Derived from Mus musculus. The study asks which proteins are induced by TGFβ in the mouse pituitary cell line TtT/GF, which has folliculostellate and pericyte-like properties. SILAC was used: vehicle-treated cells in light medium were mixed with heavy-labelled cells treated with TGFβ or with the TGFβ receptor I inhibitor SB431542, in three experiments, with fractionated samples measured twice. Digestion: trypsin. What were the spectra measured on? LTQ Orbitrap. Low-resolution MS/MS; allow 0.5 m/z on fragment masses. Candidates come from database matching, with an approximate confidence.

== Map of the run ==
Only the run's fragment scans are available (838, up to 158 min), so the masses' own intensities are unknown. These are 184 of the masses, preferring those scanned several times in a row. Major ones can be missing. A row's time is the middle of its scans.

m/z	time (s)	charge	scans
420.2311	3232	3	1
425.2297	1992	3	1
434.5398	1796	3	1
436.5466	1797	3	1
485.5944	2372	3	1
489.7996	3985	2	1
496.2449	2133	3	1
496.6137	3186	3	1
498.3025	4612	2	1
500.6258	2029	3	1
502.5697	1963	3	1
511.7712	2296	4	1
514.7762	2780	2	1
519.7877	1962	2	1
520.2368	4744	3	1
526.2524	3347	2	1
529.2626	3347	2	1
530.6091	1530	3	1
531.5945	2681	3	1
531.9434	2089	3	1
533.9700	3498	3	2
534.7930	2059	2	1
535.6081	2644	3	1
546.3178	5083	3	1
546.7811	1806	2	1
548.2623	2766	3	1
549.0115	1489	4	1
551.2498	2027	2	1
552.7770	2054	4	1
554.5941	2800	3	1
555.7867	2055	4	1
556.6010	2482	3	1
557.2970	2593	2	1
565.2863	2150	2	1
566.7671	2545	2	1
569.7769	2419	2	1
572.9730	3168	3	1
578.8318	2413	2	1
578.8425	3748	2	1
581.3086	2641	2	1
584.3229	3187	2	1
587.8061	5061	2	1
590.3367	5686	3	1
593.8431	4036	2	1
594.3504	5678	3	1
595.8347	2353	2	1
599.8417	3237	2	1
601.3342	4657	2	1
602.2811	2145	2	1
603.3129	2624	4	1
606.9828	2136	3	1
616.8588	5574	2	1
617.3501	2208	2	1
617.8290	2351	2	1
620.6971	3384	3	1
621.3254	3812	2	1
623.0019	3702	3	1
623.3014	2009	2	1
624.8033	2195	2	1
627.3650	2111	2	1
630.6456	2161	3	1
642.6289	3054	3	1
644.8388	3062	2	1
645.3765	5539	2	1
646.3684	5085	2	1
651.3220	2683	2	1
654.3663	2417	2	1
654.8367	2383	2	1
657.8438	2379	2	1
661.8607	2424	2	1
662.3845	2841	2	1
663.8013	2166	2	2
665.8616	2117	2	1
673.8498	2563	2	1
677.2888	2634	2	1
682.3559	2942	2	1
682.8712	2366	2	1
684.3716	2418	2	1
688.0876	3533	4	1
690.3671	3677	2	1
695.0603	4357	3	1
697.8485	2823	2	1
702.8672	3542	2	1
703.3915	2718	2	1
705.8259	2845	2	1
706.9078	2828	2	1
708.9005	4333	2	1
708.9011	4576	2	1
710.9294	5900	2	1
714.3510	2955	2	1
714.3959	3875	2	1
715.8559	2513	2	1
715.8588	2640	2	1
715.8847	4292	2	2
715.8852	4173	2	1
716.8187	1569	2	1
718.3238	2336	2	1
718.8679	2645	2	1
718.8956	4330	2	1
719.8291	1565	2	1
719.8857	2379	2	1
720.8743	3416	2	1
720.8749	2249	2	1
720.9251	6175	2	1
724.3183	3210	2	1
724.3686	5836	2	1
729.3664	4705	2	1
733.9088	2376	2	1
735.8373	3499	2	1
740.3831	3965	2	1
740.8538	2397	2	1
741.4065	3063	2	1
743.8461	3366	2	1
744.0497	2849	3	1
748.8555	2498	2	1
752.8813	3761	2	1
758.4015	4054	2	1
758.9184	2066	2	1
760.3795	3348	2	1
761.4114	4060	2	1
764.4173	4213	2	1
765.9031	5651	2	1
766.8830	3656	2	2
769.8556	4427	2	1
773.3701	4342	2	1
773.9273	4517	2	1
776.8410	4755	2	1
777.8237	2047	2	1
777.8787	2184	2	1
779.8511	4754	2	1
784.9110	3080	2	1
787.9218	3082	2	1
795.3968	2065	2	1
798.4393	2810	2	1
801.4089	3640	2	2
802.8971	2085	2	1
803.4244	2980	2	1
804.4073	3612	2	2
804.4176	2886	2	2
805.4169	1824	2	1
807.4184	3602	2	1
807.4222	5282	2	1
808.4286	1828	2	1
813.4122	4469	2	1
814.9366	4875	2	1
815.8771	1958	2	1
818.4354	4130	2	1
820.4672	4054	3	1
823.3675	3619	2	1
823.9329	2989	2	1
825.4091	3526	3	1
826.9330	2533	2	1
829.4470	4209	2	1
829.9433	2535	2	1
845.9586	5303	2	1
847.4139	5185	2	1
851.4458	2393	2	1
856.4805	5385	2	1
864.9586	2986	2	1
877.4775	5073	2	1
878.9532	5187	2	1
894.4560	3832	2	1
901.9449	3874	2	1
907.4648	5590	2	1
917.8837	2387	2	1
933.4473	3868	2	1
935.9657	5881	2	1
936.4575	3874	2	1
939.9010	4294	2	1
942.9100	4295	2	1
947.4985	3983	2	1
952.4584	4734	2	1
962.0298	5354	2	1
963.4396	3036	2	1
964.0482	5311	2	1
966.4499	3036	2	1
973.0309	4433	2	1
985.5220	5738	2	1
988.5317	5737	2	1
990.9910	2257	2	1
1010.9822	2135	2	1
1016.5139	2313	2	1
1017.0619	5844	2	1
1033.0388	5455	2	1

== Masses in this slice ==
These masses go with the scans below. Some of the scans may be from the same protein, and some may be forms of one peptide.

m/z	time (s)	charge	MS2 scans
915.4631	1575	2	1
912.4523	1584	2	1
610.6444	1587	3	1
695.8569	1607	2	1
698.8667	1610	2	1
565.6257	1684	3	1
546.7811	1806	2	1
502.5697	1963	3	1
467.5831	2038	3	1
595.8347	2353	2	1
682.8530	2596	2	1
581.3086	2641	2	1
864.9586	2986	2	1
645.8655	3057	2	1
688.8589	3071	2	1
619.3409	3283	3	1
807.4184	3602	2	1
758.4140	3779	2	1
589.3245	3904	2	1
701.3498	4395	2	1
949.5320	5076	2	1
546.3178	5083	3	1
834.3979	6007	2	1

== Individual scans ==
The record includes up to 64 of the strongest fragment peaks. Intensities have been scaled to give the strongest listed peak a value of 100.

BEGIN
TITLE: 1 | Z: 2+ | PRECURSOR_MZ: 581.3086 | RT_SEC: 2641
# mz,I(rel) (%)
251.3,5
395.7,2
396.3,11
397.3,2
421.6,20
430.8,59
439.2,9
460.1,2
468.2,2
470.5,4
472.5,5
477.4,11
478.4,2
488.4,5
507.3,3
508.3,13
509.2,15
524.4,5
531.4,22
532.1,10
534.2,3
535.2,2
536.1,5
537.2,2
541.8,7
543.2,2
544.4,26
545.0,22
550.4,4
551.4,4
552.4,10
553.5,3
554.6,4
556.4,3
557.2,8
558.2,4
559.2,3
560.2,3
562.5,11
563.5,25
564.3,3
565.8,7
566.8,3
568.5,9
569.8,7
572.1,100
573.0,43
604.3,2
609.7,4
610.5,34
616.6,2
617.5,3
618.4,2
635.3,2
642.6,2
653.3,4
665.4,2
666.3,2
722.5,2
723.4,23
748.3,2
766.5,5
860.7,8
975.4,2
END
Fragment annotation:
y3 +SQR[+6.0201]: 396.3
y4 +L: 509.2
y5 +T: 610.5
y6 +L: 723.4
y7 +H: 860.7
y7²⁺: 430.8
b3 +WDH: 439.2
b4 +L: 552.4
b5 +T: 653.3
b6 +L: 766.5
b5-H2O: 635.3
b6-H2O: 748.3
a4: 524.4
prec-H2O²⁺: 572.1
y3 iso1: 397.3
b4 iso1: 553.5
Sequence: WDHLTLSQR[+6.0201] (prob. 99%)
From: Metalloproteinase inhibitor 3 (Timp3, P39876)

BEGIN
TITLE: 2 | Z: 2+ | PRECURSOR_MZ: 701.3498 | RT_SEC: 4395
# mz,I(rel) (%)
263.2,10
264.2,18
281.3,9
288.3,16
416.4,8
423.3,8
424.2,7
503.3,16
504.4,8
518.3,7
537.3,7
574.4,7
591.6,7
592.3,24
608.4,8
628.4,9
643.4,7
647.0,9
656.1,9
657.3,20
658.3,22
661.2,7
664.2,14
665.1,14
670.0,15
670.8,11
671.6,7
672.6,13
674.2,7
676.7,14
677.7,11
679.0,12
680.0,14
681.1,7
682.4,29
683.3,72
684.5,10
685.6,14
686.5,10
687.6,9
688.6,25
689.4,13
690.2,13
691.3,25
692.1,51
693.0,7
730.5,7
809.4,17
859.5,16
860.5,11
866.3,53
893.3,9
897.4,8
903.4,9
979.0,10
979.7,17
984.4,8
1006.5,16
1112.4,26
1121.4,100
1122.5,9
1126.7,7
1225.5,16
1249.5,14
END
Fragment annotation:
y2 +QK[+6.0201]: 281.3
y5 +YLD: 672.6
y6 +H: 809.4
y7 +G: 866.3
y8 +I: 979.7
y9 +F: 1126.7
y10²⁺ +G: 592.3
b4: 423.3
b7 +IGH: 730.5
b8 +Y: 893.3
b9 +L: 1006.5
b10 +D: 1121.4
b11 +Q: 1249.5
y2-H2O: 263.2
b5-H2O: 518.3
prec-H2O²⁺: 692.1
b10 iso1: 1122.5
Sequence: SMGFIGHYLDQK[+6.0201] (prob. 99%)
From: ATP-citrate synthase (Acly, Q91V92)

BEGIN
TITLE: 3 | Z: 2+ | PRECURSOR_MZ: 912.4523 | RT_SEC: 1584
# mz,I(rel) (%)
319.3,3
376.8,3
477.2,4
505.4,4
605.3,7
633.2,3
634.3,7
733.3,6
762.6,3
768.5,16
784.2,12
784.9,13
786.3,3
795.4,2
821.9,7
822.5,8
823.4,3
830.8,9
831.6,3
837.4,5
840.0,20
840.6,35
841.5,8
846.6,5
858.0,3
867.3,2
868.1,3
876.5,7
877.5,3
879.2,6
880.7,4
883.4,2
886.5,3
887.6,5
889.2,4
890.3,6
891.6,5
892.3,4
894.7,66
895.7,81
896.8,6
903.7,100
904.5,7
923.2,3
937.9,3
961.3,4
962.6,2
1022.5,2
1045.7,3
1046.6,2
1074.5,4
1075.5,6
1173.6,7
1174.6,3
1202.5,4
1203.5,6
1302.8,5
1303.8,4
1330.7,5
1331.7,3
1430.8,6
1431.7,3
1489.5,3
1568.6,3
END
Fragment annotation:
y3 +TAK: 319.3
y5 +SA: 477.2
y6 +Q: 605.3
y7 +Q: 733.3
y8 +L: 846.6
y11 +QQA: 1173.6
y12 +E: 1302.8
y13 +Q: 1430.8
y14²⁺ +H: 784.2
b4-NH3: 505.4
b5-H2O: 633.2
b5-NH3: 634.3
b7-NH3: 890.3
b8-NH3: 961.3
b9-NH3: 1074.5
b10-NH3: 1202.5
b11-NH3: 1330.7
b15-H2O²⁺ or b15-NH3²⁺: 830.8
prec-H2O²⁺: 903.7
y11 iso1: 1174.6
y12 iso1: 1303.8
b11-NH3 iso1: 1331.7
y13 iso1: 1431.7
Sequence: QQHQEQQALQQSATAK (prob. 99%)
From: Early endosome antigen 1 (Eea1, Q8BL66)

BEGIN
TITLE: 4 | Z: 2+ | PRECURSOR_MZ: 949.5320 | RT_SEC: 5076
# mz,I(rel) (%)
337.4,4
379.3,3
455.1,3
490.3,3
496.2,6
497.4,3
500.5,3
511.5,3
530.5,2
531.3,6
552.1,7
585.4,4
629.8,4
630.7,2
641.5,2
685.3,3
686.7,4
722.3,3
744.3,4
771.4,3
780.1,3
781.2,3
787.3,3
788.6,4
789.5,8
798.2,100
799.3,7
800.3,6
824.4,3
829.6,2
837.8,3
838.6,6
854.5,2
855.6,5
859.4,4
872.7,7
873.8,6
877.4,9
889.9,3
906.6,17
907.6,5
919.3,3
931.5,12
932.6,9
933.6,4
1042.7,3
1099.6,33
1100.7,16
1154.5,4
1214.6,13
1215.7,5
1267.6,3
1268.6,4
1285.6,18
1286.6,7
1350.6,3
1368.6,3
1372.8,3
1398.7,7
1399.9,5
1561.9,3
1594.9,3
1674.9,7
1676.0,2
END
Fragment annotation:
y3 +IAK[+6.0201]: 337.4
y5 +GH: 531.3
y7 +NV: 744.3
y10 +GIQ: 1042.7
y11 +G: 1099.6
y12 +D: 1214.6
y13 +A: 1285.6
y14 +I: 1398.7
y16 +PV: 1594.9
y16²⁺: 798.2
b12: 1154.5
b16: 1561.9
b17 +I: 1674.9
y8-H2O: 854.5
y8-NH3: 855.6
y13-H2O: 1267.6
b14-NH3: 1350.6
a6: 585.4
a8: 771.4
y11 iso1: 1100.7
y12 iso1: 1215.7
y13 iso1: 1286.6
Sequence: FGVPVIADGGIQNVGHIAK[+6.0201] (prob. 99%)
From: Inosine-5'-monophosphate dehydrogenase 2 (Impdh2, P24547)

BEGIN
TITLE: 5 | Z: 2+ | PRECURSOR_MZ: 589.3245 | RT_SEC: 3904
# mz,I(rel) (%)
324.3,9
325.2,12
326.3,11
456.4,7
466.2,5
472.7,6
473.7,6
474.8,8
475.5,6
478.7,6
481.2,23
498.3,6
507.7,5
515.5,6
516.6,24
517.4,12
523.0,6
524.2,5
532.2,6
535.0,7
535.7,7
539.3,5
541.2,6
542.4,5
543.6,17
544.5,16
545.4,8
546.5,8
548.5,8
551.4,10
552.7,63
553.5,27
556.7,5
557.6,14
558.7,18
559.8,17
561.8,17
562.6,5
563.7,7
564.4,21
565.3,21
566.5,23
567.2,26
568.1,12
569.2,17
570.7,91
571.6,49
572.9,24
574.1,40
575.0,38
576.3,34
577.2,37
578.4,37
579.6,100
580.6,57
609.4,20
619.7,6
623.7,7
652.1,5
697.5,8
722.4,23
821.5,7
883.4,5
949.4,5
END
Fragment annotation:
y3 +WNR[+6.0201]: 481.2
y4 +Q: 609.4
y5 +L: 722.4
y6 +V: 821.5
y7 +Q: 949.4
b4: 456.4
b5 +L: 569.2
b6 +Q: 697.5
b7 +W: 883.4
b5-H2O: 551.4
Sequence: LDQVLQWNR[+6.0201] (prob. 99%)
From: Extended synaptotagmin-1 (Esyt1, Q3U7R1)

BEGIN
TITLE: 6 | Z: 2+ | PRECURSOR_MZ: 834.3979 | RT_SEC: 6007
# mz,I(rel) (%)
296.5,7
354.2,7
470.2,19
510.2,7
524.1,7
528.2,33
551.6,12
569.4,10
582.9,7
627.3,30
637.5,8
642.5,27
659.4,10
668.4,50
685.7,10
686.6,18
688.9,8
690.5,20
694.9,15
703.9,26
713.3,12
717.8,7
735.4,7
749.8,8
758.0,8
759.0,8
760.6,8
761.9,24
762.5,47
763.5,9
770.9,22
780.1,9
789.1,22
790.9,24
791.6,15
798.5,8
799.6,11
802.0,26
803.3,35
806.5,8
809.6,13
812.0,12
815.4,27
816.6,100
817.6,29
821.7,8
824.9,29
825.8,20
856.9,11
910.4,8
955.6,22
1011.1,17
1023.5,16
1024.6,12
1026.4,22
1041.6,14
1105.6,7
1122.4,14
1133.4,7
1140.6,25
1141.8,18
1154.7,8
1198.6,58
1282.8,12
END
Fragment annotation:
y4: 528.2
y5 +V: 627.3
y8 +NTI: 955.6
y9 +A: 1026.4
y11 +GD: 1198.6
y12²⁺ +H: 668.4
y13²⁺ +A: 703.9
b4: 470.2
b7 +GDA: 713.3
b10 +NTI: 1041.6
b11 +V: 1140.6
b9-H2O: 910.4
b10-H2O: 1023.5
b11-H2O: 1122.4
b10-H2O iso1: 1024.6
Sequence: FNAHGDANTIVC[+57.0215]NTK[+6.0201] (prob. 99%)
From: Galectin-1 (Lgals1, P16045)

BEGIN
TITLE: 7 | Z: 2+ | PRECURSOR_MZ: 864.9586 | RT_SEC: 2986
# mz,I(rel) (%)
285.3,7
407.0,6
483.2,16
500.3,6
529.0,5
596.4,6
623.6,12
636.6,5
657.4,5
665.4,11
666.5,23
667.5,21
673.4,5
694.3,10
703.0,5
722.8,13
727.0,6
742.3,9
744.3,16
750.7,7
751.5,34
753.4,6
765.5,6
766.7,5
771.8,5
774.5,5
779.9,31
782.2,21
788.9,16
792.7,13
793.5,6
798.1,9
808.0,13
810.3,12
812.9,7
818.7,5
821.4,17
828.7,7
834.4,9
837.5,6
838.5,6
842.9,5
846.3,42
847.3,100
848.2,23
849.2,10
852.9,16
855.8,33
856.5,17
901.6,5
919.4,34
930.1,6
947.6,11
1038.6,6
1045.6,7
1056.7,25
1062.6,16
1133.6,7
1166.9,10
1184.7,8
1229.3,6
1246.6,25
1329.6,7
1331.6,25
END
Fragment annotation:
y5: 483.2
y6 +I: 596.4
y9 +HDA: 919.4
y10 +H: 1056.7
y10²⁺: 529.0
y11 +Q: 1184.7
y12 +F: 1331.6
y12²⁺: 666.5
y13²⁺ +L: 722.8
y14²⁺ +G: 751.5
y15²⁺ +L: 808.0
b3 +NLG: 285.3
b6 +LFQ: 673.4
b7 +H: 810.3
b8 +H: 947.6
b9 +D: 1062.6
b10 +A: 1133.6
b11 +I: 1246.6
b15²⁺: 788.9
y9-H2O: 901.6
y10-H2O: 1038.6
b9-NH3: 1045.6
b12-H2O: 1329.6
b15-H2O²⁺: 779.9
y8 or a7: 782.2
prec-H2O²⁺: 855.8
Sequence: NLGLFQHHDAITGTAK[+6.0201] (prob. 99%)
From: Alpha-mannosidase 2 (Man2a1, P27046)

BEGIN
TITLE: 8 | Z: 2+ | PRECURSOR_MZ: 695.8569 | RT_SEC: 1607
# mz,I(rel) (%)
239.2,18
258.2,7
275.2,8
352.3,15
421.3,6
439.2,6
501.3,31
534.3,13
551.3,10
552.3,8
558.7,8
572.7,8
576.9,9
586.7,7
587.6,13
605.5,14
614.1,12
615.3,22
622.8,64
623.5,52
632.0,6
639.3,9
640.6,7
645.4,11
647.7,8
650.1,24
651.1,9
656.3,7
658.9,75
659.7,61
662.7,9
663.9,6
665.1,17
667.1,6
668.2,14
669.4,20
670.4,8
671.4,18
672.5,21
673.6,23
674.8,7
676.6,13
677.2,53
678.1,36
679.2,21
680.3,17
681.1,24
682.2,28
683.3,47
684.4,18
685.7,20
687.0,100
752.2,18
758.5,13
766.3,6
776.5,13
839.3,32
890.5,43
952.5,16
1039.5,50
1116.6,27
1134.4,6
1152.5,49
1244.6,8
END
Fragment annotation:
y2 +QK: 275.2
y4 +PE: 501.3
y5 +N: 615.3
y6 +H: 752.2
y7 +S: 839.3
y8 +L: 952.5
y9 +S: 1039.5
y10 +L: 1152.5
y10²⁺: 576.9
y11²⁺ +H: 645.4
b2 +TH: 239.2
b3 +L: 352.3
b4 +S: 439.2
b5 +L: 552.3
b6 +S: 639.3
b7 +H: 776.5
b8 +N: 890.5
b10 +PE: 1116.6
b10²⁺: 558.7
b11 +Q: 1244.6
b11²⁺: 622.8
y2-NH3: 258.2
y10-H2O: 1134.4
b4-H2O: 421.3
b5-H2O: 534.3
b7-H2O: 758.5
prec-H2O²⁺: 687.0
Sequence: THLSLSHNPEQK (prob. 99%)
From: C-1-tetrahydrofolate synthase, cytoplasmic (Mthfd1, Q922D8)

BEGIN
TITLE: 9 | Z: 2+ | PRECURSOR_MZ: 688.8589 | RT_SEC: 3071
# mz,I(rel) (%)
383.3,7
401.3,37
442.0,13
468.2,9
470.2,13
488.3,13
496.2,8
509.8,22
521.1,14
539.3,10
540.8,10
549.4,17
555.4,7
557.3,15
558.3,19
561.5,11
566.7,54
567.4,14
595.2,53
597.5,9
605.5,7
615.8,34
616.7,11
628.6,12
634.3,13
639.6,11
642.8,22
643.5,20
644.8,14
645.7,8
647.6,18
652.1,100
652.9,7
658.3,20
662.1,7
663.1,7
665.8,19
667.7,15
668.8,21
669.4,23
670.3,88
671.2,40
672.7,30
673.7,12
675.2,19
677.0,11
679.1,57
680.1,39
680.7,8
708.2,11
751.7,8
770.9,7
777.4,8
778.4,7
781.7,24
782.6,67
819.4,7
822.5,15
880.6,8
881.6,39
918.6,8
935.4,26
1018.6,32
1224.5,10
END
Fragment annotation:
y4: 555.4
y5 +N: 669.4
y6 +L: 782.6
y7 +V: 881.6
y8 +H: 1018.6
y8²⁺: 509.8
y9²⁺ +N: 566.7
b4: 496.2
b5 +V: 595.2
b7 +LN: 822.5
b8 +I: 935.4
b10 +C[+57.0215]E: 1224.5
b8-NH3: 918.6
a4 or b8²⁺: 468.2
Sequence: MLNHVLNIC[+57.0215]EK[+6.0201] (prob. 99%)
From: N-alpha-acetyltransferase 50 (Naa50, Q6PGB6)

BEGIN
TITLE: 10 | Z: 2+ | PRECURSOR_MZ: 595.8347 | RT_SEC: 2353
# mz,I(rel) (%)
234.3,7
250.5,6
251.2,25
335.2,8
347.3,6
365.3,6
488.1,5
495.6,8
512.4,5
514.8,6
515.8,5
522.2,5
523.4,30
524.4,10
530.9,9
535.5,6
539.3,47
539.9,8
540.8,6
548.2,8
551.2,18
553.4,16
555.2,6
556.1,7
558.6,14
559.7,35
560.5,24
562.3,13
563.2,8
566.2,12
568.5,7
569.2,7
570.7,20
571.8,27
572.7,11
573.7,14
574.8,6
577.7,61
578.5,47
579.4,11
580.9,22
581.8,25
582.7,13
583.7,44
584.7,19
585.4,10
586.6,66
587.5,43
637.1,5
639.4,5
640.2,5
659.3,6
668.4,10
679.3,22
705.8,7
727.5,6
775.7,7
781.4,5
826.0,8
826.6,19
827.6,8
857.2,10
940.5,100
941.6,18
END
Fragment annotation:
y4: 523.4
y6 +GV: 679.3
y7 +F: 826.6
y8 +N: 940.5
y9²⁺ +H: 539.3
b2 +IH: 251.2
b3 +N: 365.3
b4 +F: 512.4
b5 +G: 569.2
b6 +V: 668.4
b7 +I: 781.4
b3-H2O: 347.3
b5-H2O: 551.2
prec-H2O²⁺: 586.6
y4 iso1: 524.4
y7 iso1: 827.6
y8 iso1: 941.6
Sequence: IHNFGVIQEK[+6.0201] (prob. 99%)
From: Very long-chain specific acyl-CoA dehydrogenase, mitochondrial (Acadvl, P50544)

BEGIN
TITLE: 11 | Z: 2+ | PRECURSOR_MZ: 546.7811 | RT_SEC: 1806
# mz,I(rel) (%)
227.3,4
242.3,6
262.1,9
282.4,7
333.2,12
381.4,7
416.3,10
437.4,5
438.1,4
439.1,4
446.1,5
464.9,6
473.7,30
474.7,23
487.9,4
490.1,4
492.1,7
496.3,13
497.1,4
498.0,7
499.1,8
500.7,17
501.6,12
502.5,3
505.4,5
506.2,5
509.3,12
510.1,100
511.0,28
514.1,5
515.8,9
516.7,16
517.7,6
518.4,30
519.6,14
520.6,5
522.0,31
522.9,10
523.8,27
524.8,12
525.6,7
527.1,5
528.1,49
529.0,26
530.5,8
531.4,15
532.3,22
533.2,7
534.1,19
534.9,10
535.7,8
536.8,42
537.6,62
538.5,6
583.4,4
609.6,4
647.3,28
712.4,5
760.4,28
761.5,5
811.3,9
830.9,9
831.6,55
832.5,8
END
Fragment annotation:
y3 +VTR[+6.0201]: 381.4
y4 +H: 518.4
y5 +E: 647.3
y6 +L: 760.4
y7 +A: 831.6
y7²⁺: 416.3
y8²⁺ +C[+57.0215]: 496.3
b2 +TC[+57.0215]: 262.1
b3 +A: 333.2
b4 +L: 446.1
b6 +EH: 712.4
b7 +V: 811.3
prec-H2O²⁺: 537.6
y6 iso1: 761.5
y7 iso1: 832.5
Sequence: TC[+57.0215]ALEHVTR[+6.0201] (prob. 99%)
From: Pleckstrin homology domain-containing family O member 2 (Plekho2, Q8K124)

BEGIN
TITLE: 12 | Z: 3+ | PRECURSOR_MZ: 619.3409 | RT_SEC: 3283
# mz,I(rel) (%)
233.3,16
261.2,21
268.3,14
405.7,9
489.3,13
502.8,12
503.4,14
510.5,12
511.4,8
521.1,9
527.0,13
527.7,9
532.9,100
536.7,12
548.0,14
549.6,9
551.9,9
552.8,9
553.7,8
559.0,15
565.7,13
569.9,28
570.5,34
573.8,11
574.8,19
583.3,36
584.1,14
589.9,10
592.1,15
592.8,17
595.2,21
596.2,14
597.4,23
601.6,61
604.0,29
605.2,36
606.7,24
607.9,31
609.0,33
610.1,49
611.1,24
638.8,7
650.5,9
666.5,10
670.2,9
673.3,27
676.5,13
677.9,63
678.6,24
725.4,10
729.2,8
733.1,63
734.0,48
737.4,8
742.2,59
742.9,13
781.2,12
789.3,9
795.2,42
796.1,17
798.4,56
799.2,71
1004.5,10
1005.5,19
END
Fragment annotation:
y2 +SR[+6.0201]: 268.3
y4 +LE: 510.5
y5 +Y: 673.3
y8 +PPH: 1004.5
y8²⁺: 502.8
y9²⁺ +K[+6.0201]: 569.9
y11²⁺ +SE: 677.9
y12²⁺ +Q: 742.2
y13²⁺ +I: 798.4
y13³⁺: 532.9
b2 +FI: 261.2
b13²⁺: 795.2
b10-H2O²⁺: 583.3
Sequence: FIIQSEK[+6.0201]PPHYLESR[+6.0201] (prob. 99%)
From: Insulin-degrading enzyme (Ide, Q9JHR7)

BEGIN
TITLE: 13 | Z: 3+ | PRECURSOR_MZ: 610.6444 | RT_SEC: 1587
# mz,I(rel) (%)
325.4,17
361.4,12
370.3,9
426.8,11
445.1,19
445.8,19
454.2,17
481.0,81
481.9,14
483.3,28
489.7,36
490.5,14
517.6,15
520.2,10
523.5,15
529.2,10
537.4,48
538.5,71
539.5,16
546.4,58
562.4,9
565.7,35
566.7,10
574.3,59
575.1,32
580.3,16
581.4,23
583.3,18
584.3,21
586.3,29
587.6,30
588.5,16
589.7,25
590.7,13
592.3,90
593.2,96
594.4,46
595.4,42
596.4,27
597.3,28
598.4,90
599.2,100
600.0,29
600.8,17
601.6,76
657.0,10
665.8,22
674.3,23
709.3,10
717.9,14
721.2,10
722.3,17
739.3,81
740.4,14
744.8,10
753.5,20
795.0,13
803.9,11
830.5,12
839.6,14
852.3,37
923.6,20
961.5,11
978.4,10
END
Against scan 3, this peptide measures about 6.02 Da heavier. Moved by the same mass: scan 3's y5 to 483.3, y7 to 739.3, y8 to 852.3.
Fragment annotation:
y5: 483.3
y7 +QQ: 739.3
y8 +L: 852.3
y8²⁺: 426.8
y9 +A: 923.6
b8: 978.4
b8²⁺: 489.7
b9²⁺ +L: 546.4
b11²⁺ +QQ: 674.3
b12²⁺ +S: 717.9
b13²⁺ +A: 753.5
b14²⁺ +T: 803.9
b15²⁺ +A: 839.6
y7-NH3: 722.3
y7 iso1: 740.4
Sequence: QQHQEQQALQQSATAK[+6.0201] (prob. 99%)
From: Early endosome antigen 1 (Eea1, Q8BL66)

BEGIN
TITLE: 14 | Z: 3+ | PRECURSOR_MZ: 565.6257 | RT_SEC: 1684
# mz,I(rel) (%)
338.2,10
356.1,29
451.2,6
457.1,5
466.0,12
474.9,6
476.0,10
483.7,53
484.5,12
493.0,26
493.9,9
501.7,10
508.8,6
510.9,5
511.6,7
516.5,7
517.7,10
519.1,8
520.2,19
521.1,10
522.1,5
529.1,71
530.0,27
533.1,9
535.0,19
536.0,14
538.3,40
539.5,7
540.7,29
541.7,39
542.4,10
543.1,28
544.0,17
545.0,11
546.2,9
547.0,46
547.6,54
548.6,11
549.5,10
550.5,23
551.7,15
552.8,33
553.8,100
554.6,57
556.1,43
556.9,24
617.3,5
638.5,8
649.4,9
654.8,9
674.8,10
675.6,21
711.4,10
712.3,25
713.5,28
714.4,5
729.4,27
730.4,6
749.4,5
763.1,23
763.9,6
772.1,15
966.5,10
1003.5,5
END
Fragment annotation:
y4: 451.2
y5 +S: 538.3
y6 +H: 675.6
y8 +YQ: 966.5
y8²⁺: 483.7
y9²⁺ +D: 541.7
y11²⁺ +PP: 638.5
b6: 729.4
b8²⁺ +YQ: 510.9
b13²⁺: 772.1
y8-H2O²⁺: 474.9
b6-H2O: 711.4
b6-NH3: 712.3
b8-NH3: 1003.5
b12-H2O²⁺: 713.5
b13-H2O²⁺: 763.1
y5 iso1: 539.5
b6 iso1: 730.4
Sequence: QER[+6.0201]PPDYQHSAQVK[+6.0201] (prob. 99%)
From: Extended synaptotagmin-2 (Esyt2, Q3TZZ7)

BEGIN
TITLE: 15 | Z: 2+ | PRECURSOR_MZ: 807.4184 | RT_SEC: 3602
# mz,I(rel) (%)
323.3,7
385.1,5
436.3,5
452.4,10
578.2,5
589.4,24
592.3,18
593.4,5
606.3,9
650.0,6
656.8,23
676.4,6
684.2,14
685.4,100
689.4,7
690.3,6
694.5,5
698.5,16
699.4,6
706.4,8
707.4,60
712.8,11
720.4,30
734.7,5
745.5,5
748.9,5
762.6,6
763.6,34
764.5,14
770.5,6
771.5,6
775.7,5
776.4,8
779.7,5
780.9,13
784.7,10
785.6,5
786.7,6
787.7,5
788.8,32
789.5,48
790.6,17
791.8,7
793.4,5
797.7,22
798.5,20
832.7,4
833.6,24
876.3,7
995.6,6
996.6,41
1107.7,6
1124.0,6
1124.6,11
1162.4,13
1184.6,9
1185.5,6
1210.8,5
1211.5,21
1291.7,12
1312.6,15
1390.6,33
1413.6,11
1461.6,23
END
Fragment annotation:
y3 +VAK[+6.0201]: 323.3
y4 +E: 452.4
y5 +H: 589.4
y6 +M: 720.4
y7 +L: 833.6
y8 +Y: 996.6
y9 +Q: 1124.6
y10 +S: 1211.5
y10²⁺: 606.3
y11 +T: 1312.6
y11²⁺: 656.8
y12 +T: 1413.6
y12²⁺: 707.4
b10: 1162.4
b11 +E: 1291.7
b12 +V: 1390.6
b13 +A: 1461.6
y12-H2O²⁺: 698.5
b4-H2O: 385.1
b8-H2O: 876.3
Sequence: SLTTSQYLMHEVAK[+6.0201] (prob. 99%)
From: Constitutive coactivator of PPAR-gamma-like protein 1 (FAM120A, Q6A0A9)

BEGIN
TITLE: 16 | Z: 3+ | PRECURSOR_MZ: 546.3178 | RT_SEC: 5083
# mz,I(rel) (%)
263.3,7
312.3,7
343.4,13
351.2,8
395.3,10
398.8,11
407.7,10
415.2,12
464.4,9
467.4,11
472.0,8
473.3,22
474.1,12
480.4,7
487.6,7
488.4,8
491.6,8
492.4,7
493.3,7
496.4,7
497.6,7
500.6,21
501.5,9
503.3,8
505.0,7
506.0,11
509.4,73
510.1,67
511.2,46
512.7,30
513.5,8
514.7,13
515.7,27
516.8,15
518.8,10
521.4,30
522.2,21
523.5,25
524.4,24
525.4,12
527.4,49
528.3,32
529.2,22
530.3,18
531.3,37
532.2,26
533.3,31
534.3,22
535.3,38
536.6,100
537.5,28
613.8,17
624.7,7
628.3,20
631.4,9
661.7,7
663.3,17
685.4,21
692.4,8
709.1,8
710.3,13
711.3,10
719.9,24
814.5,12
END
Fragment annotation:
y5: 531.3
y6 +P: 628.3
y7 +G: 685.4
y7²⁺: 343.4
y8 +E: 814.5
y8²⁺: 407.7
y9²⁺ +L: 464.4
y12²⁺ +SVL: 613.8
y13²⁺ +V: 663.3
y14²⁺ +L: 719.9
b3 +TPL: 312.3
b7: 710.3
b7-H2O: 692.4
b10-H2O²⁺: 496.4
Sequence: TPLVSVLLEGPPHSGK[+6.0201] (prob. 99%)
From: Vesicle-fusing ATPase (Nsf, P46460)

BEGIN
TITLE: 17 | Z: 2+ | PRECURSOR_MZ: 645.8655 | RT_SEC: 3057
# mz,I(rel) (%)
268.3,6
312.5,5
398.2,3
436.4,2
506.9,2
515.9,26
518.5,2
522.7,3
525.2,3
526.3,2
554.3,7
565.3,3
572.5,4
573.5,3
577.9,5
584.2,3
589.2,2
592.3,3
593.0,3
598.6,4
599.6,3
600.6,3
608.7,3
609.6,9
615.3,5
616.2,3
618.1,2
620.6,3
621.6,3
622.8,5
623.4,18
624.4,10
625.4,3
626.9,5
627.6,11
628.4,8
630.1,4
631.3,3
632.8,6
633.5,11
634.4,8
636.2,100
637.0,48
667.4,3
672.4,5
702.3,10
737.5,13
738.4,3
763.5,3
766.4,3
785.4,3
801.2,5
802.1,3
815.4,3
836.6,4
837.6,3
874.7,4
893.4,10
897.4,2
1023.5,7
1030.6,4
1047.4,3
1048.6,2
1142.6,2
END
Fragment annotation:
y2 +SR[+6.0201]: 268.3
y5 +AAD: 525.2
y6 +V: 624.4
y7 +I: 737.5
y9 +GV: 893.4
y10 +H: 1030.6
y10²⁺: 515.9
b3 +FLH: 398.2
b5 +GV: 554.3
b6 +I: 667.4
b7 +V: 766.4
b10 +AAD: 1023.5
y6 iso1: 625.4
y7 iso1: 738.4
Sequence: FLHGVIVAADSR[+6.0201] (prob. 99%)
From: Proteasome subunit beta type-5 (Psmb5, O55234)

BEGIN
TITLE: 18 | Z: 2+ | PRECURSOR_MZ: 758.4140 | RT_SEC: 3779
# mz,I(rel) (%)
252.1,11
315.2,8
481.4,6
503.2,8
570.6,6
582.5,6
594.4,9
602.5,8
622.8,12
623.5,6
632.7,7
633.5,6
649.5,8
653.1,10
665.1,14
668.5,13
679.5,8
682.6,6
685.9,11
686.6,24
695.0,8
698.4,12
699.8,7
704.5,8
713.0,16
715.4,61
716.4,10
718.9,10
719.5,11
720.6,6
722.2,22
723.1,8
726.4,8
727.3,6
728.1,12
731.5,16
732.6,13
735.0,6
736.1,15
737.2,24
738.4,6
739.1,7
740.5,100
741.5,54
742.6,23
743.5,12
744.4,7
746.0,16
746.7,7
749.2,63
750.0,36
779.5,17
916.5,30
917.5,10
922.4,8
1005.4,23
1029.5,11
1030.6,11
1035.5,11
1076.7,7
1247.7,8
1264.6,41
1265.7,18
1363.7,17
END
Fragment annotation:
y2 +VK[+6.0201]: 252.1
y4 +ND: 481.4
y5 +L: 594.4
y7 +NA: 779.5
y8 +H: 916.5
y9 +L: 1029.5
y11²⁺ +SQ: 622.8
y12²⁺ +L: 679.5
b7: 737.2
b9 +NA: 922.4
b10 +L: 1035.5
b12 +ND: 1264.6
b13 +V: 1363.7
b13²⁺: 682.6
b12-NH3: 1247.7
prec-H2O²⁺: 749.2
y8 iso1: 917.5
b12 iso1: 1265.7
Sequence: TGLSQLHNALNDVK[+6.0201] (prob. 99%)
From: Exocyst complex component 3 (Exoc3, Q6KAR6)

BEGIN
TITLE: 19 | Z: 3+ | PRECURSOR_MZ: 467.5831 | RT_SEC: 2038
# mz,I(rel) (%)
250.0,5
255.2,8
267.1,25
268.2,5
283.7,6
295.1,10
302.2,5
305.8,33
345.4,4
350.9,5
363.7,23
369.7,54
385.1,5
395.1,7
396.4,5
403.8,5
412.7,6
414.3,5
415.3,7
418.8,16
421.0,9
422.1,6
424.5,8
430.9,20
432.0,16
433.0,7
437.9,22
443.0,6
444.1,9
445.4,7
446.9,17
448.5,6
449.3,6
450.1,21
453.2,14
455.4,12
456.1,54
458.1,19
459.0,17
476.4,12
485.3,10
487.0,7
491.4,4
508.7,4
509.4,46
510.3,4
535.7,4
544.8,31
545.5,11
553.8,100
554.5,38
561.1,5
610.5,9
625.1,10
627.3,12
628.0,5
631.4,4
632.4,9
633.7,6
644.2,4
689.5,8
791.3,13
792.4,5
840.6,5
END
Fragment annotation:
y4: 509.4
y4²⁺: 255.2
y5 +T: 610.5
y5²⁺: 305.8
y7 +TE: 840.6
y7²⁺: 421.0
y8²⁺ +E: 485.3
y9²⁺ +H: 553.8
y9³⁺: 369.7
y10²⁺ +F: 627.3
y10³⁺: 418.8
b2 +FF: 295.1
b4 +HE: 561.1
b6 +TE: 791.3
b6²⁺: 396.4
b7²⁺ +T: 446.9
b10²⁺ +PR[+6.0201]P: 625.1
y8-H2O²⁺: 476.4
b7-H2O²⁺: 437.9
a2: 267.1
y4 iso1: 510.3
b6 iso1: 792.4
Sequence: FFHETETPR[+6.0201]PK[+6.0201] (prob. 99%)
From: NADH dehydrogenase [ubiquinone] 1 alpha subcomplex subunit 6 (Ndufa6, Q9CQZ5)

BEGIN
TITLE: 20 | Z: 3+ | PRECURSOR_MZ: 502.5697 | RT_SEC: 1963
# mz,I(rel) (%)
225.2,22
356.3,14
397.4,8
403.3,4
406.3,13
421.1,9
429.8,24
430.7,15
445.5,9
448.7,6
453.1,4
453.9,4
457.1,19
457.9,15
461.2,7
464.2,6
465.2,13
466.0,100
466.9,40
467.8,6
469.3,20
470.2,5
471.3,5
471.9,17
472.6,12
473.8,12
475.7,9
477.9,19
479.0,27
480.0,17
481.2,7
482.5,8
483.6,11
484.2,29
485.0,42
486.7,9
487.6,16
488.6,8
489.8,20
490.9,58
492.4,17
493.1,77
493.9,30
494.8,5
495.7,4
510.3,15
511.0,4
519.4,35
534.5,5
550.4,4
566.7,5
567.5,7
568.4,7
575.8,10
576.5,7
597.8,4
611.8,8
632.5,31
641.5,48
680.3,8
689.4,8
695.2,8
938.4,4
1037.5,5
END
Fragment annotation:
y3 +HHK: 421.1
y6²⁺ +NEF: 406.3
y8 +PE: 1037.5
y8²⁺: 519.4
y9²⁺ +I: 575.8
y10²⁺ +M: 641.5
b2 +SH: 225.2
b3 +M: 356.3
b4 +I: 469.3
b8: 938.4
b10²⁺ +FH: 611.8
y3-H2O: 403.3
y4-H2O: 550.4
y8-H2O²⁺: 510.3
y10-H2O²⁺: 632.5
b9-H2O²⁺: 534.5
b11²⁺ or y5-NH3: 680.3
b4 iso1: 470.2
Sequence: SHMIPENEFHHK (prob. 99%)
From: THO complex subunit 2 (Thoc2, B1AZI6)

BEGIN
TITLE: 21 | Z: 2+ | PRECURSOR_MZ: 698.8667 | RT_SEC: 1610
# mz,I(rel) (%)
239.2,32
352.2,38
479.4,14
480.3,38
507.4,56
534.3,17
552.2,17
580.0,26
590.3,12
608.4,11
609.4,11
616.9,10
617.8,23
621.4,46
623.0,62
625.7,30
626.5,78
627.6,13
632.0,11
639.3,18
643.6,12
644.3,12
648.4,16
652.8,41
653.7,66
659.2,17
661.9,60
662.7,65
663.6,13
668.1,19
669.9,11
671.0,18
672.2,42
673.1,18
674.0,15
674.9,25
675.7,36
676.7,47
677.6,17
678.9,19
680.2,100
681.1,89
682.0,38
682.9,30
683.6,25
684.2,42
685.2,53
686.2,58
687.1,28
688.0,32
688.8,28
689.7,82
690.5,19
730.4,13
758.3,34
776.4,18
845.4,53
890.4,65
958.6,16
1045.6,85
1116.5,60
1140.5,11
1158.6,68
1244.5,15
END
Relative to scan 8, this peptide measures about 6.02 Da heavier. Shared peaks include scan 8's b3, b5, b6, b7, b8, b10, b11 and b11²⁺. Moved by the same mass: that scan's y4 to 507.4, y5 to 621.4, y6 to 758.3, y7 to 845.4, y8 to 958.6.
Fragment annotation:
y4: 507.4
y5 +N: 621.4
y6 +H: 758.3
y7 +S: 845.4
y8 +L: 958.6
y9 +S: 1045.6
y10 +L: 1158.6
y10²⁺: 580.0
y11²⁺ +H: 648.4
b2 +TH: 239.2
b3 +L: 352.2
b5 +SL: 552.2
b6 +S: 639.3
b7 +H: 776.4
b8 +N: 890.4
b10 +PE: 1116.5
b11 +Q: 1244.5
b11²⁺: 623.0
b5-H2O: 534.3
prec-H2O²⁺: 689.7
Sequence: THLSLSHNPEQK[+6.0201] (prob. 99%)
From: C-1-tetrahydrofolate synthase, cytoplasmic (Mthfd1, Q922D8)

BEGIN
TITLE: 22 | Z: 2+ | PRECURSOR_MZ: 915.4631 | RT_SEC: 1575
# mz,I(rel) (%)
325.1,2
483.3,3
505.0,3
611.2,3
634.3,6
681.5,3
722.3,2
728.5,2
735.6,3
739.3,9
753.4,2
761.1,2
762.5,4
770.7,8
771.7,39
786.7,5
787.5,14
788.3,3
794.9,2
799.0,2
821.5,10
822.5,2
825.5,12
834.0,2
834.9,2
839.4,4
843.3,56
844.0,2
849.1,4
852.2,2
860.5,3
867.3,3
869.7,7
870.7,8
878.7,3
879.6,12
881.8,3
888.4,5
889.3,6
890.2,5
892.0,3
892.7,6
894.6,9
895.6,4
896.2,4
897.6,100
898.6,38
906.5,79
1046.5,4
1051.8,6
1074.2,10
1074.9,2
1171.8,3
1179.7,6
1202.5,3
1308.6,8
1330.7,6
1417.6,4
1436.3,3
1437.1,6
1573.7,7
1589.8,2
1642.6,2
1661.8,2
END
Compared with scan 3, this peptide measures about 6.02 Da heavier. Shifted by that mass: scan 3's y3 to 325.1, y5 to 483.3, y6 to 611.2, y7 to 739.3, y11 to 1179.7.
Fragment annotation:
y3 +TAK[+6.0201]: 325.1
y5 +SA: 483.3
y6 +Q: 611.2
y7 +Q: 739.3
y10 +QAL: 1051.8
y11 +Q: 1179.7
y12 +E: 1308.6
y14 +HQ: 1573.7
y14²⁺: 787.5
y7-NH3: 722.3
b5-NH3: 634.3
b6-NH3: 762.5
b7-H2O: 889.3
b10-NH3: 1202.5
b11-NH3: 1330.7
b12-NH3: 1417.6
b14-NH3: 1589.8
prec-H2O²⁺: 906.5
Sequence: QQHQEQQALQQSATAK[+6.0201] (prob. 99%)
From: Early endosome antigen 1 (Eea1, Q8BL66)

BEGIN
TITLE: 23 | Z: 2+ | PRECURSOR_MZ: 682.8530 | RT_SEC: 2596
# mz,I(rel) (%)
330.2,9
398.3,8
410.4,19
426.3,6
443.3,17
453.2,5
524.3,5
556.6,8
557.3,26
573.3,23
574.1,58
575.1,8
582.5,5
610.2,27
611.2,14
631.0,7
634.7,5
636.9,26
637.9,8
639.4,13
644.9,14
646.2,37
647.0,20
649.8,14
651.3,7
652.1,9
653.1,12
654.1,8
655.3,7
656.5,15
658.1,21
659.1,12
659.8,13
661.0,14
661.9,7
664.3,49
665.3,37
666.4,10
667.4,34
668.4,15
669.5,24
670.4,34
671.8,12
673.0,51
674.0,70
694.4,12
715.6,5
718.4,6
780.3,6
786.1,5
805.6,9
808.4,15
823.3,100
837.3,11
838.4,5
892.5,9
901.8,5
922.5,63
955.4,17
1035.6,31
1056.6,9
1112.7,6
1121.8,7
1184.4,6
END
Fragment annotation:
y3 +TQR[+6.0201]: 410.4
y4 +F: 557.3
y5 +H: 694.4
y6 +E: 823.3
y7 +V: 922.5
y8 +L: 1035.6
y9²⁺ +Q: 582.5
y10²⁺ +N: 639.4
b3 +SNQ: 330.2
b4 +L: 443.3
b7 +VEH: 808.4
b8 +F: 955.4
b9 +T: 1056.6
b10 +Q: 1184.4
b5-H2O: 524.3
a7: 780.3
prec-H2O²⁺: 674.0
Sequence: SNQLVEHFTQR[+6.0201] (prob. 99%)
From: Chondroitin sulfate proteoglycan 4 (Cspg4, Q8VHY0)

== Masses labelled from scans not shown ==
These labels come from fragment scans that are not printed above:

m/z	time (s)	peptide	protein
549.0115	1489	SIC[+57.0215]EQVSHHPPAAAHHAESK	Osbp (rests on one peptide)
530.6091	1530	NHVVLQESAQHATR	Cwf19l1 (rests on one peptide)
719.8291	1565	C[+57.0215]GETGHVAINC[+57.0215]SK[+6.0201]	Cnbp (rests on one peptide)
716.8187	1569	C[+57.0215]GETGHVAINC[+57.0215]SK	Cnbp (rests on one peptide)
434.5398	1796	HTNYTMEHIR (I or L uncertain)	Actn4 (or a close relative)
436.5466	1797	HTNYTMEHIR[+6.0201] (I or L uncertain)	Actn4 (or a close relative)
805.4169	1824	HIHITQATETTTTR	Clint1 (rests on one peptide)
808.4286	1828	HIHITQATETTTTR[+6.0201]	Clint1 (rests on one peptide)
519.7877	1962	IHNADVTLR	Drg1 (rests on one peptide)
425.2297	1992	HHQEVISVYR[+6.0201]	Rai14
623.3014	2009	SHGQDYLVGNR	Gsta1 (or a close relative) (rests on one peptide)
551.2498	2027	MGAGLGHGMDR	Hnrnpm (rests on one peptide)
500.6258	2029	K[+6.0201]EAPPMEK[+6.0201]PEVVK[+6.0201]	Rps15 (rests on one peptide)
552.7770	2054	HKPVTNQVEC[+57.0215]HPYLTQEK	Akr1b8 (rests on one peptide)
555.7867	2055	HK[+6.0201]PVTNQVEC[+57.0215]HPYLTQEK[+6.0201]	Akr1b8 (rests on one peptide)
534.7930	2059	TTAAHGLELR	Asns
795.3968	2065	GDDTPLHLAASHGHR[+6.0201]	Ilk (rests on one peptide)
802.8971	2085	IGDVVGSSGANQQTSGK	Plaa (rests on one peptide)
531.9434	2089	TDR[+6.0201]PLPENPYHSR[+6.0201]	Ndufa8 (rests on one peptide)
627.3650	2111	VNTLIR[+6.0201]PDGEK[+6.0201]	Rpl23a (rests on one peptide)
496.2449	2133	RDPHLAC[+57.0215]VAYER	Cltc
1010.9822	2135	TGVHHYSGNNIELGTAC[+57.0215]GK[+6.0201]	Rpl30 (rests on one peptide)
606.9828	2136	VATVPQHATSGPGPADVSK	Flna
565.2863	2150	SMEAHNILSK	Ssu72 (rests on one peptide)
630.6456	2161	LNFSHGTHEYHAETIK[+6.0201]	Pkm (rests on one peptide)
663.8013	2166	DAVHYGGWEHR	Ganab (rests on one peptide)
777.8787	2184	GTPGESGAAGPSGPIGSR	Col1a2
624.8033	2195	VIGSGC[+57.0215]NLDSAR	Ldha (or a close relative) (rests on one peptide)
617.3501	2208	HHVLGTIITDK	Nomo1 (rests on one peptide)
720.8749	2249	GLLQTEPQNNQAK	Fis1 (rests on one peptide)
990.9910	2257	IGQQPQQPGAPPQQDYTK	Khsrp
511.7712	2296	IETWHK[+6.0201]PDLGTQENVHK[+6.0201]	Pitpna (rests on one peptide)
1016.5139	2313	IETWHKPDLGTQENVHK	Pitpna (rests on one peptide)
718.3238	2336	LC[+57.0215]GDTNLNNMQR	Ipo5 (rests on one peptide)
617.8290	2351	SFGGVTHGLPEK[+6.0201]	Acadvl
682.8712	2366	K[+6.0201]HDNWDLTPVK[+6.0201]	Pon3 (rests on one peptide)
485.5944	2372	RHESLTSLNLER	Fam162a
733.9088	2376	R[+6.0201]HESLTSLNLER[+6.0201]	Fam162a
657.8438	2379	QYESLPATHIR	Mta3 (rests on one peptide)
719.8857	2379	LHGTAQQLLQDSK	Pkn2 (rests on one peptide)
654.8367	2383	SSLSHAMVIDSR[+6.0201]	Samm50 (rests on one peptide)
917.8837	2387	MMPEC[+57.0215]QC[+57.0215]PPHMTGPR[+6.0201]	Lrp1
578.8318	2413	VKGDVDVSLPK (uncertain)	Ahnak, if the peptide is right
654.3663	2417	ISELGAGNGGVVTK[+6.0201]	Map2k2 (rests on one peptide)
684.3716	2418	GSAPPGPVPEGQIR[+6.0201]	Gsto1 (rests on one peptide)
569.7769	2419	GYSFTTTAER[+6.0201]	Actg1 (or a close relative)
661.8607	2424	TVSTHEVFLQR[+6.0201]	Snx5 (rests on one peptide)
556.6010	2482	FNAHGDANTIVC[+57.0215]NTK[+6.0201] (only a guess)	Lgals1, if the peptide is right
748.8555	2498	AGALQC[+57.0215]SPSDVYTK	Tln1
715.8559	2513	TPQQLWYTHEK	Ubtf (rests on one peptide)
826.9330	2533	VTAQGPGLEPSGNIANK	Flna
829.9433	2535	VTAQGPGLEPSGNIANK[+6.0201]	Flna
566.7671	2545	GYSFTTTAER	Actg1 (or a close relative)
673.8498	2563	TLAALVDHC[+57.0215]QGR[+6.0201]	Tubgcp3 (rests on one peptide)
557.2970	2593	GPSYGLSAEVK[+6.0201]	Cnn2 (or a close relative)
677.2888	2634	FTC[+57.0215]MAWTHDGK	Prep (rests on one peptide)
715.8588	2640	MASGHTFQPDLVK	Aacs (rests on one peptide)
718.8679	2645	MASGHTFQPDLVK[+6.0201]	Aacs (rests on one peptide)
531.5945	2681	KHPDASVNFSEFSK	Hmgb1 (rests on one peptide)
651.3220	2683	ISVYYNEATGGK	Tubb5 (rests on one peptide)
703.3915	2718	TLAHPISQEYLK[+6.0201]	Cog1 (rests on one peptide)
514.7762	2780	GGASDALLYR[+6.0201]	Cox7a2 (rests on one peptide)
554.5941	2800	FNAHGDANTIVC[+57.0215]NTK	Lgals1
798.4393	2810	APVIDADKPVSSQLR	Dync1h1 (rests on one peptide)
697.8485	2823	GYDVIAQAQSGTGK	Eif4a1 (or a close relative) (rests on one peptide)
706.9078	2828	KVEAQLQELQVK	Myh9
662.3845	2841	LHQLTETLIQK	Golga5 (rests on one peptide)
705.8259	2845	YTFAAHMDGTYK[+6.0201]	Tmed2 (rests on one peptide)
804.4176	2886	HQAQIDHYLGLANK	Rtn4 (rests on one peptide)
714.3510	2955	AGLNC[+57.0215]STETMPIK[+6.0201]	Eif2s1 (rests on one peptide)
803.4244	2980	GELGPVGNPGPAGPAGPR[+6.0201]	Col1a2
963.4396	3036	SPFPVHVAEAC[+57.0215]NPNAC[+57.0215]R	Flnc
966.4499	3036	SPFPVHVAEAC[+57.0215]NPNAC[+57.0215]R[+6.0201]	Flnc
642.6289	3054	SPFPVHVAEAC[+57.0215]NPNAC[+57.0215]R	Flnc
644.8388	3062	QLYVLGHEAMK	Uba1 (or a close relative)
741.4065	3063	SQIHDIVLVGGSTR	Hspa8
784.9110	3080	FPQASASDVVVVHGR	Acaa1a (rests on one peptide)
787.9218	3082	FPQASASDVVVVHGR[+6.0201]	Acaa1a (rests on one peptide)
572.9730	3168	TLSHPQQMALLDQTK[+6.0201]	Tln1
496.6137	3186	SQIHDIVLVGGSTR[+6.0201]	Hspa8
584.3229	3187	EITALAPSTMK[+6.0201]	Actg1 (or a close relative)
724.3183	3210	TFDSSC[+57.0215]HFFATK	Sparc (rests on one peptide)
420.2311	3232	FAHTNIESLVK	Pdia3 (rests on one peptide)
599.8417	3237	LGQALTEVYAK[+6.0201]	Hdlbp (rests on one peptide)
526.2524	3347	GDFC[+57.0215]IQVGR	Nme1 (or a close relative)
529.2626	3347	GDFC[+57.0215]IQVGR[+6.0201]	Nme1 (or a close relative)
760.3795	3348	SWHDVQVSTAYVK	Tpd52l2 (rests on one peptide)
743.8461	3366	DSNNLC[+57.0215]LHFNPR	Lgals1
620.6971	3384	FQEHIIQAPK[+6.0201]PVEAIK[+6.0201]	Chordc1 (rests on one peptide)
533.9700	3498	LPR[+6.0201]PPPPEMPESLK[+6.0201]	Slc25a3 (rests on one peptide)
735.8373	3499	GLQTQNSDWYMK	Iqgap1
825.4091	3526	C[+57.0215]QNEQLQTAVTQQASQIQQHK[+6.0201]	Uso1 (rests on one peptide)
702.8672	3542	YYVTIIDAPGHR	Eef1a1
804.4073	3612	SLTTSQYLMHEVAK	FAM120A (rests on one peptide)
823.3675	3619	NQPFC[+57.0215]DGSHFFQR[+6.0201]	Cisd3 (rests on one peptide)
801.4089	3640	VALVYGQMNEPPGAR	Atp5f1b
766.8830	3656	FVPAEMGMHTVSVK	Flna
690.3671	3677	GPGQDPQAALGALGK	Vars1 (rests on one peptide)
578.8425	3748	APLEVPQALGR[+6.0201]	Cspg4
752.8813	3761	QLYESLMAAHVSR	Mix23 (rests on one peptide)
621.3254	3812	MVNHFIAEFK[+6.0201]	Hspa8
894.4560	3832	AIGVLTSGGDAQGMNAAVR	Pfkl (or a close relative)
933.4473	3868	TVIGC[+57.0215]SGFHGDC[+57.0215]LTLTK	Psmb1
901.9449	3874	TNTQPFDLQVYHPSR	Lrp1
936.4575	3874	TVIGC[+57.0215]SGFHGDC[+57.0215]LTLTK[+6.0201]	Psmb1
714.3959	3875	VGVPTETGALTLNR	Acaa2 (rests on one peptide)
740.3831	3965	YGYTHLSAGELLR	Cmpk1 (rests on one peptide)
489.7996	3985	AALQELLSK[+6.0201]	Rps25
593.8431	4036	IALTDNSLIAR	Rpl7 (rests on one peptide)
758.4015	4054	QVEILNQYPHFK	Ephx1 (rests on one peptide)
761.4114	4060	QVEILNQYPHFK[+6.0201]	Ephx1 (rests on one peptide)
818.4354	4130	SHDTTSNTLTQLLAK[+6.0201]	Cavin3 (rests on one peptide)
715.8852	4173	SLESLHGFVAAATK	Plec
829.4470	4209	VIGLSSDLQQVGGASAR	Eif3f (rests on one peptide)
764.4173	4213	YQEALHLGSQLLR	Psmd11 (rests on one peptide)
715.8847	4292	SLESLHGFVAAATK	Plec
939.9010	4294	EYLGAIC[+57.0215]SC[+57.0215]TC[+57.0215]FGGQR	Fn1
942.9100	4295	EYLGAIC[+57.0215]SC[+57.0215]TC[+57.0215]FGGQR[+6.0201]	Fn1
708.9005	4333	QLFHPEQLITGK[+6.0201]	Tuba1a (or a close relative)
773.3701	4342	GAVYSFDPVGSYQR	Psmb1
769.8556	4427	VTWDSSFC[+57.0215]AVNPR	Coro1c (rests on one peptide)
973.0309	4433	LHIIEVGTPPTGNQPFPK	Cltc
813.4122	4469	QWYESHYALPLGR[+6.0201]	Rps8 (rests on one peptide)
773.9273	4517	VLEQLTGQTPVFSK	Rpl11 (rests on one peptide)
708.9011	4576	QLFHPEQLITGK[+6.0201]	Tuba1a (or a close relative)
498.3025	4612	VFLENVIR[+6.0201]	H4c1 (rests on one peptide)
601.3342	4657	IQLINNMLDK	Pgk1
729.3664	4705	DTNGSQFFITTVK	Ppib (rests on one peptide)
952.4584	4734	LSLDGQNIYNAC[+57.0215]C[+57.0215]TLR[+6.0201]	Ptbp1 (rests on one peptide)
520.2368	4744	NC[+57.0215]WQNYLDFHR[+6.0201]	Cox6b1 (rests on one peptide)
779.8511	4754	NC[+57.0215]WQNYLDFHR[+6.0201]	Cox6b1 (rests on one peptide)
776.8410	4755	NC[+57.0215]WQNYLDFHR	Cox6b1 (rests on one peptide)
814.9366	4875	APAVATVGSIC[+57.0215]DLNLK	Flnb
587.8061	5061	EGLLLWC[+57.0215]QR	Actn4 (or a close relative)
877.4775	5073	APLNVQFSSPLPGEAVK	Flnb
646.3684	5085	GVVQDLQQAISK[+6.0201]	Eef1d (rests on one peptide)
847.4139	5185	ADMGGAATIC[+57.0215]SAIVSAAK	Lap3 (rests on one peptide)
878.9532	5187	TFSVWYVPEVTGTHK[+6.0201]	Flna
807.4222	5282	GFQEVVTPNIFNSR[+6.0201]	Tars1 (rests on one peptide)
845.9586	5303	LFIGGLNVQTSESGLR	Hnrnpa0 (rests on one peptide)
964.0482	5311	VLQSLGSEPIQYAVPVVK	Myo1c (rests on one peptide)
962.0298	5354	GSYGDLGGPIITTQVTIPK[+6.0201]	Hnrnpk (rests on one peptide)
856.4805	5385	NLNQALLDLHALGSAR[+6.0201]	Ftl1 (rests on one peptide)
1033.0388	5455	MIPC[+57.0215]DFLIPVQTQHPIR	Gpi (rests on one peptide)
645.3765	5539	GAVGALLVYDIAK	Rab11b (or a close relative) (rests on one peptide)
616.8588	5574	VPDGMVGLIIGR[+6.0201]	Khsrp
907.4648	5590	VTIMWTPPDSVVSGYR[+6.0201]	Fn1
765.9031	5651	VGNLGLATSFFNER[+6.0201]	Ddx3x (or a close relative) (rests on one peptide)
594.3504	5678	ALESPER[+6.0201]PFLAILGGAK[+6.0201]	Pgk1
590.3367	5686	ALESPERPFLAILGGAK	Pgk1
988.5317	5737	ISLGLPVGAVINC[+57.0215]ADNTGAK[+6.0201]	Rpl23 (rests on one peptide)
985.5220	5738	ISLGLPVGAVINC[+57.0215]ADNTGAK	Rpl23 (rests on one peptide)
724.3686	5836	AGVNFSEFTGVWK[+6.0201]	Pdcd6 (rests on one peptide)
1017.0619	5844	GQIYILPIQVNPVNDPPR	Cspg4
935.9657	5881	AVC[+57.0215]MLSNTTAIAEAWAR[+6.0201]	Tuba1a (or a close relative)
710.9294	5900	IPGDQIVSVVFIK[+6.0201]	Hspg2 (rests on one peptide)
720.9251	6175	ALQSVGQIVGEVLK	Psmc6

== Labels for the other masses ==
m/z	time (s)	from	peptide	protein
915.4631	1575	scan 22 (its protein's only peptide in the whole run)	QQHQEQQALQQSATAK[+6.0201]	Eea1 (rests on one peptide)
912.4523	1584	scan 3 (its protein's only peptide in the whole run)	QQHQEQQALQQSATAK	Eea1 (rests on one peptide)
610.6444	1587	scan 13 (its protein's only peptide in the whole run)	QQHQEQQALQQSATAK[+6.0201]	Eea1 (rests on one peptide)
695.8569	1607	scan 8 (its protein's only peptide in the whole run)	THLSLSHNPEQK	Mthfd1 (rests on one peptide)
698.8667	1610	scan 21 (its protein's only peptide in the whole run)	THLSLSHNPEQK[+6.0201]	Mthfd1 (rests on one peptide)
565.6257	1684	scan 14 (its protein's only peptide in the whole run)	QER[+6.0201]PPDYQHSAQVK[+6.0201]	Esyt2 (rests on one peptide)
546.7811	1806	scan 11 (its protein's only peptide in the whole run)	TC[+57.0215]ALEHVTR[+6.0201]	Plekho2 (rests on one peptide)
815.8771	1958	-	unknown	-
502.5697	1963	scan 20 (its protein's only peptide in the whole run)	SHMIPENEFHHK	Thoc2 (rests on one peptide)
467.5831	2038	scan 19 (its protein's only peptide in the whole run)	FFHETETPR[+6.0201]PK[+6.0201]	Ndufa6 (rests on one peptide)
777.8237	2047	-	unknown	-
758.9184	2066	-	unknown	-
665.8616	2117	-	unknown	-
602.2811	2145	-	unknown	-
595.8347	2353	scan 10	IHNFGVIQEK[+6.0201]	Acadvl
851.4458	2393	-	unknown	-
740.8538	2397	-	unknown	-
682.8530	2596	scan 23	SNQLVEHFTQR[+6.0201]	Cspg4
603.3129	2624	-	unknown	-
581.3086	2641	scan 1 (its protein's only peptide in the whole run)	WDHLTLSQR[+6.0201]	Timp3 (rests on one peptide)
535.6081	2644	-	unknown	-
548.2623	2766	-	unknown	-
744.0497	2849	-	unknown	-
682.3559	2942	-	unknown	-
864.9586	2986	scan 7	NLGLFQHHDAITGTAK[+6.0201]	Man2a1
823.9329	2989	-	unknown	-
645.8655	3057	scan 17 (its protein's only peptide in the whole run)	FLHGVIVAADSR[+6.0201]	Psmb5 (rests on one peptide)
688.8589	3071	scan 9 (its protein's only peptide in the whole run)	MLNHVLNIC[+57.0215]EK[+6.0201]	Naa50 (rests on one peptide)
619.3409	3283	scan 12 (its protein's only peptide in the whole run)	FIIQSEK[+6.0201]PPHYLESR[+6.0201]	Ide (rests on one peptide)
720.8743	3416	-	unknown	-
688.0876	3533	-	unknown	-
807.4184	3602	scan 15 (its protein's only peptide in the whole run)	SLTTSQYLMHEVAK[+6.0201]	FAM120A (rests on one peptide)
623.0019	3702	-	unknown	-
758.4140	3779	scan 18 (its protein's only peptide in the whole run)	TGLSQLHNALNDVK[+6.0201]	Exoc3 (rests on one peptide)
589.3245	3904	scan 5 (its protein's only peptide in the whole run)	LDQVLQWNR[+6.0201]	Esyt1 (rests on one peptide)
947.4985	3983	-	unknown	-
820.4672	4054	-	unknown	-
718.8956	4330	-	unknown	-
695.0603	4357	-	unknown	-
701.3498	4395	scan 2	SMGFIGHYLDQK[+6.0201]	Acly
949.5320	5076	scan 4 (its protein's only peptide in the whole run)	FGVPVIADGGIQNVGHIAK[+6.0201]	Impdh2 (rests on one peptide)
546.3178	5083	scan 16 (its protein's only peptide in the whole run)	TPLVSVLLEGPPHSGK[+6.0201]	Nsf (rests on one peptide)
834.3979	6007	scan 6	FNAHGDANTIVC[+57.0215]NTK[+6.0201]	Lgals1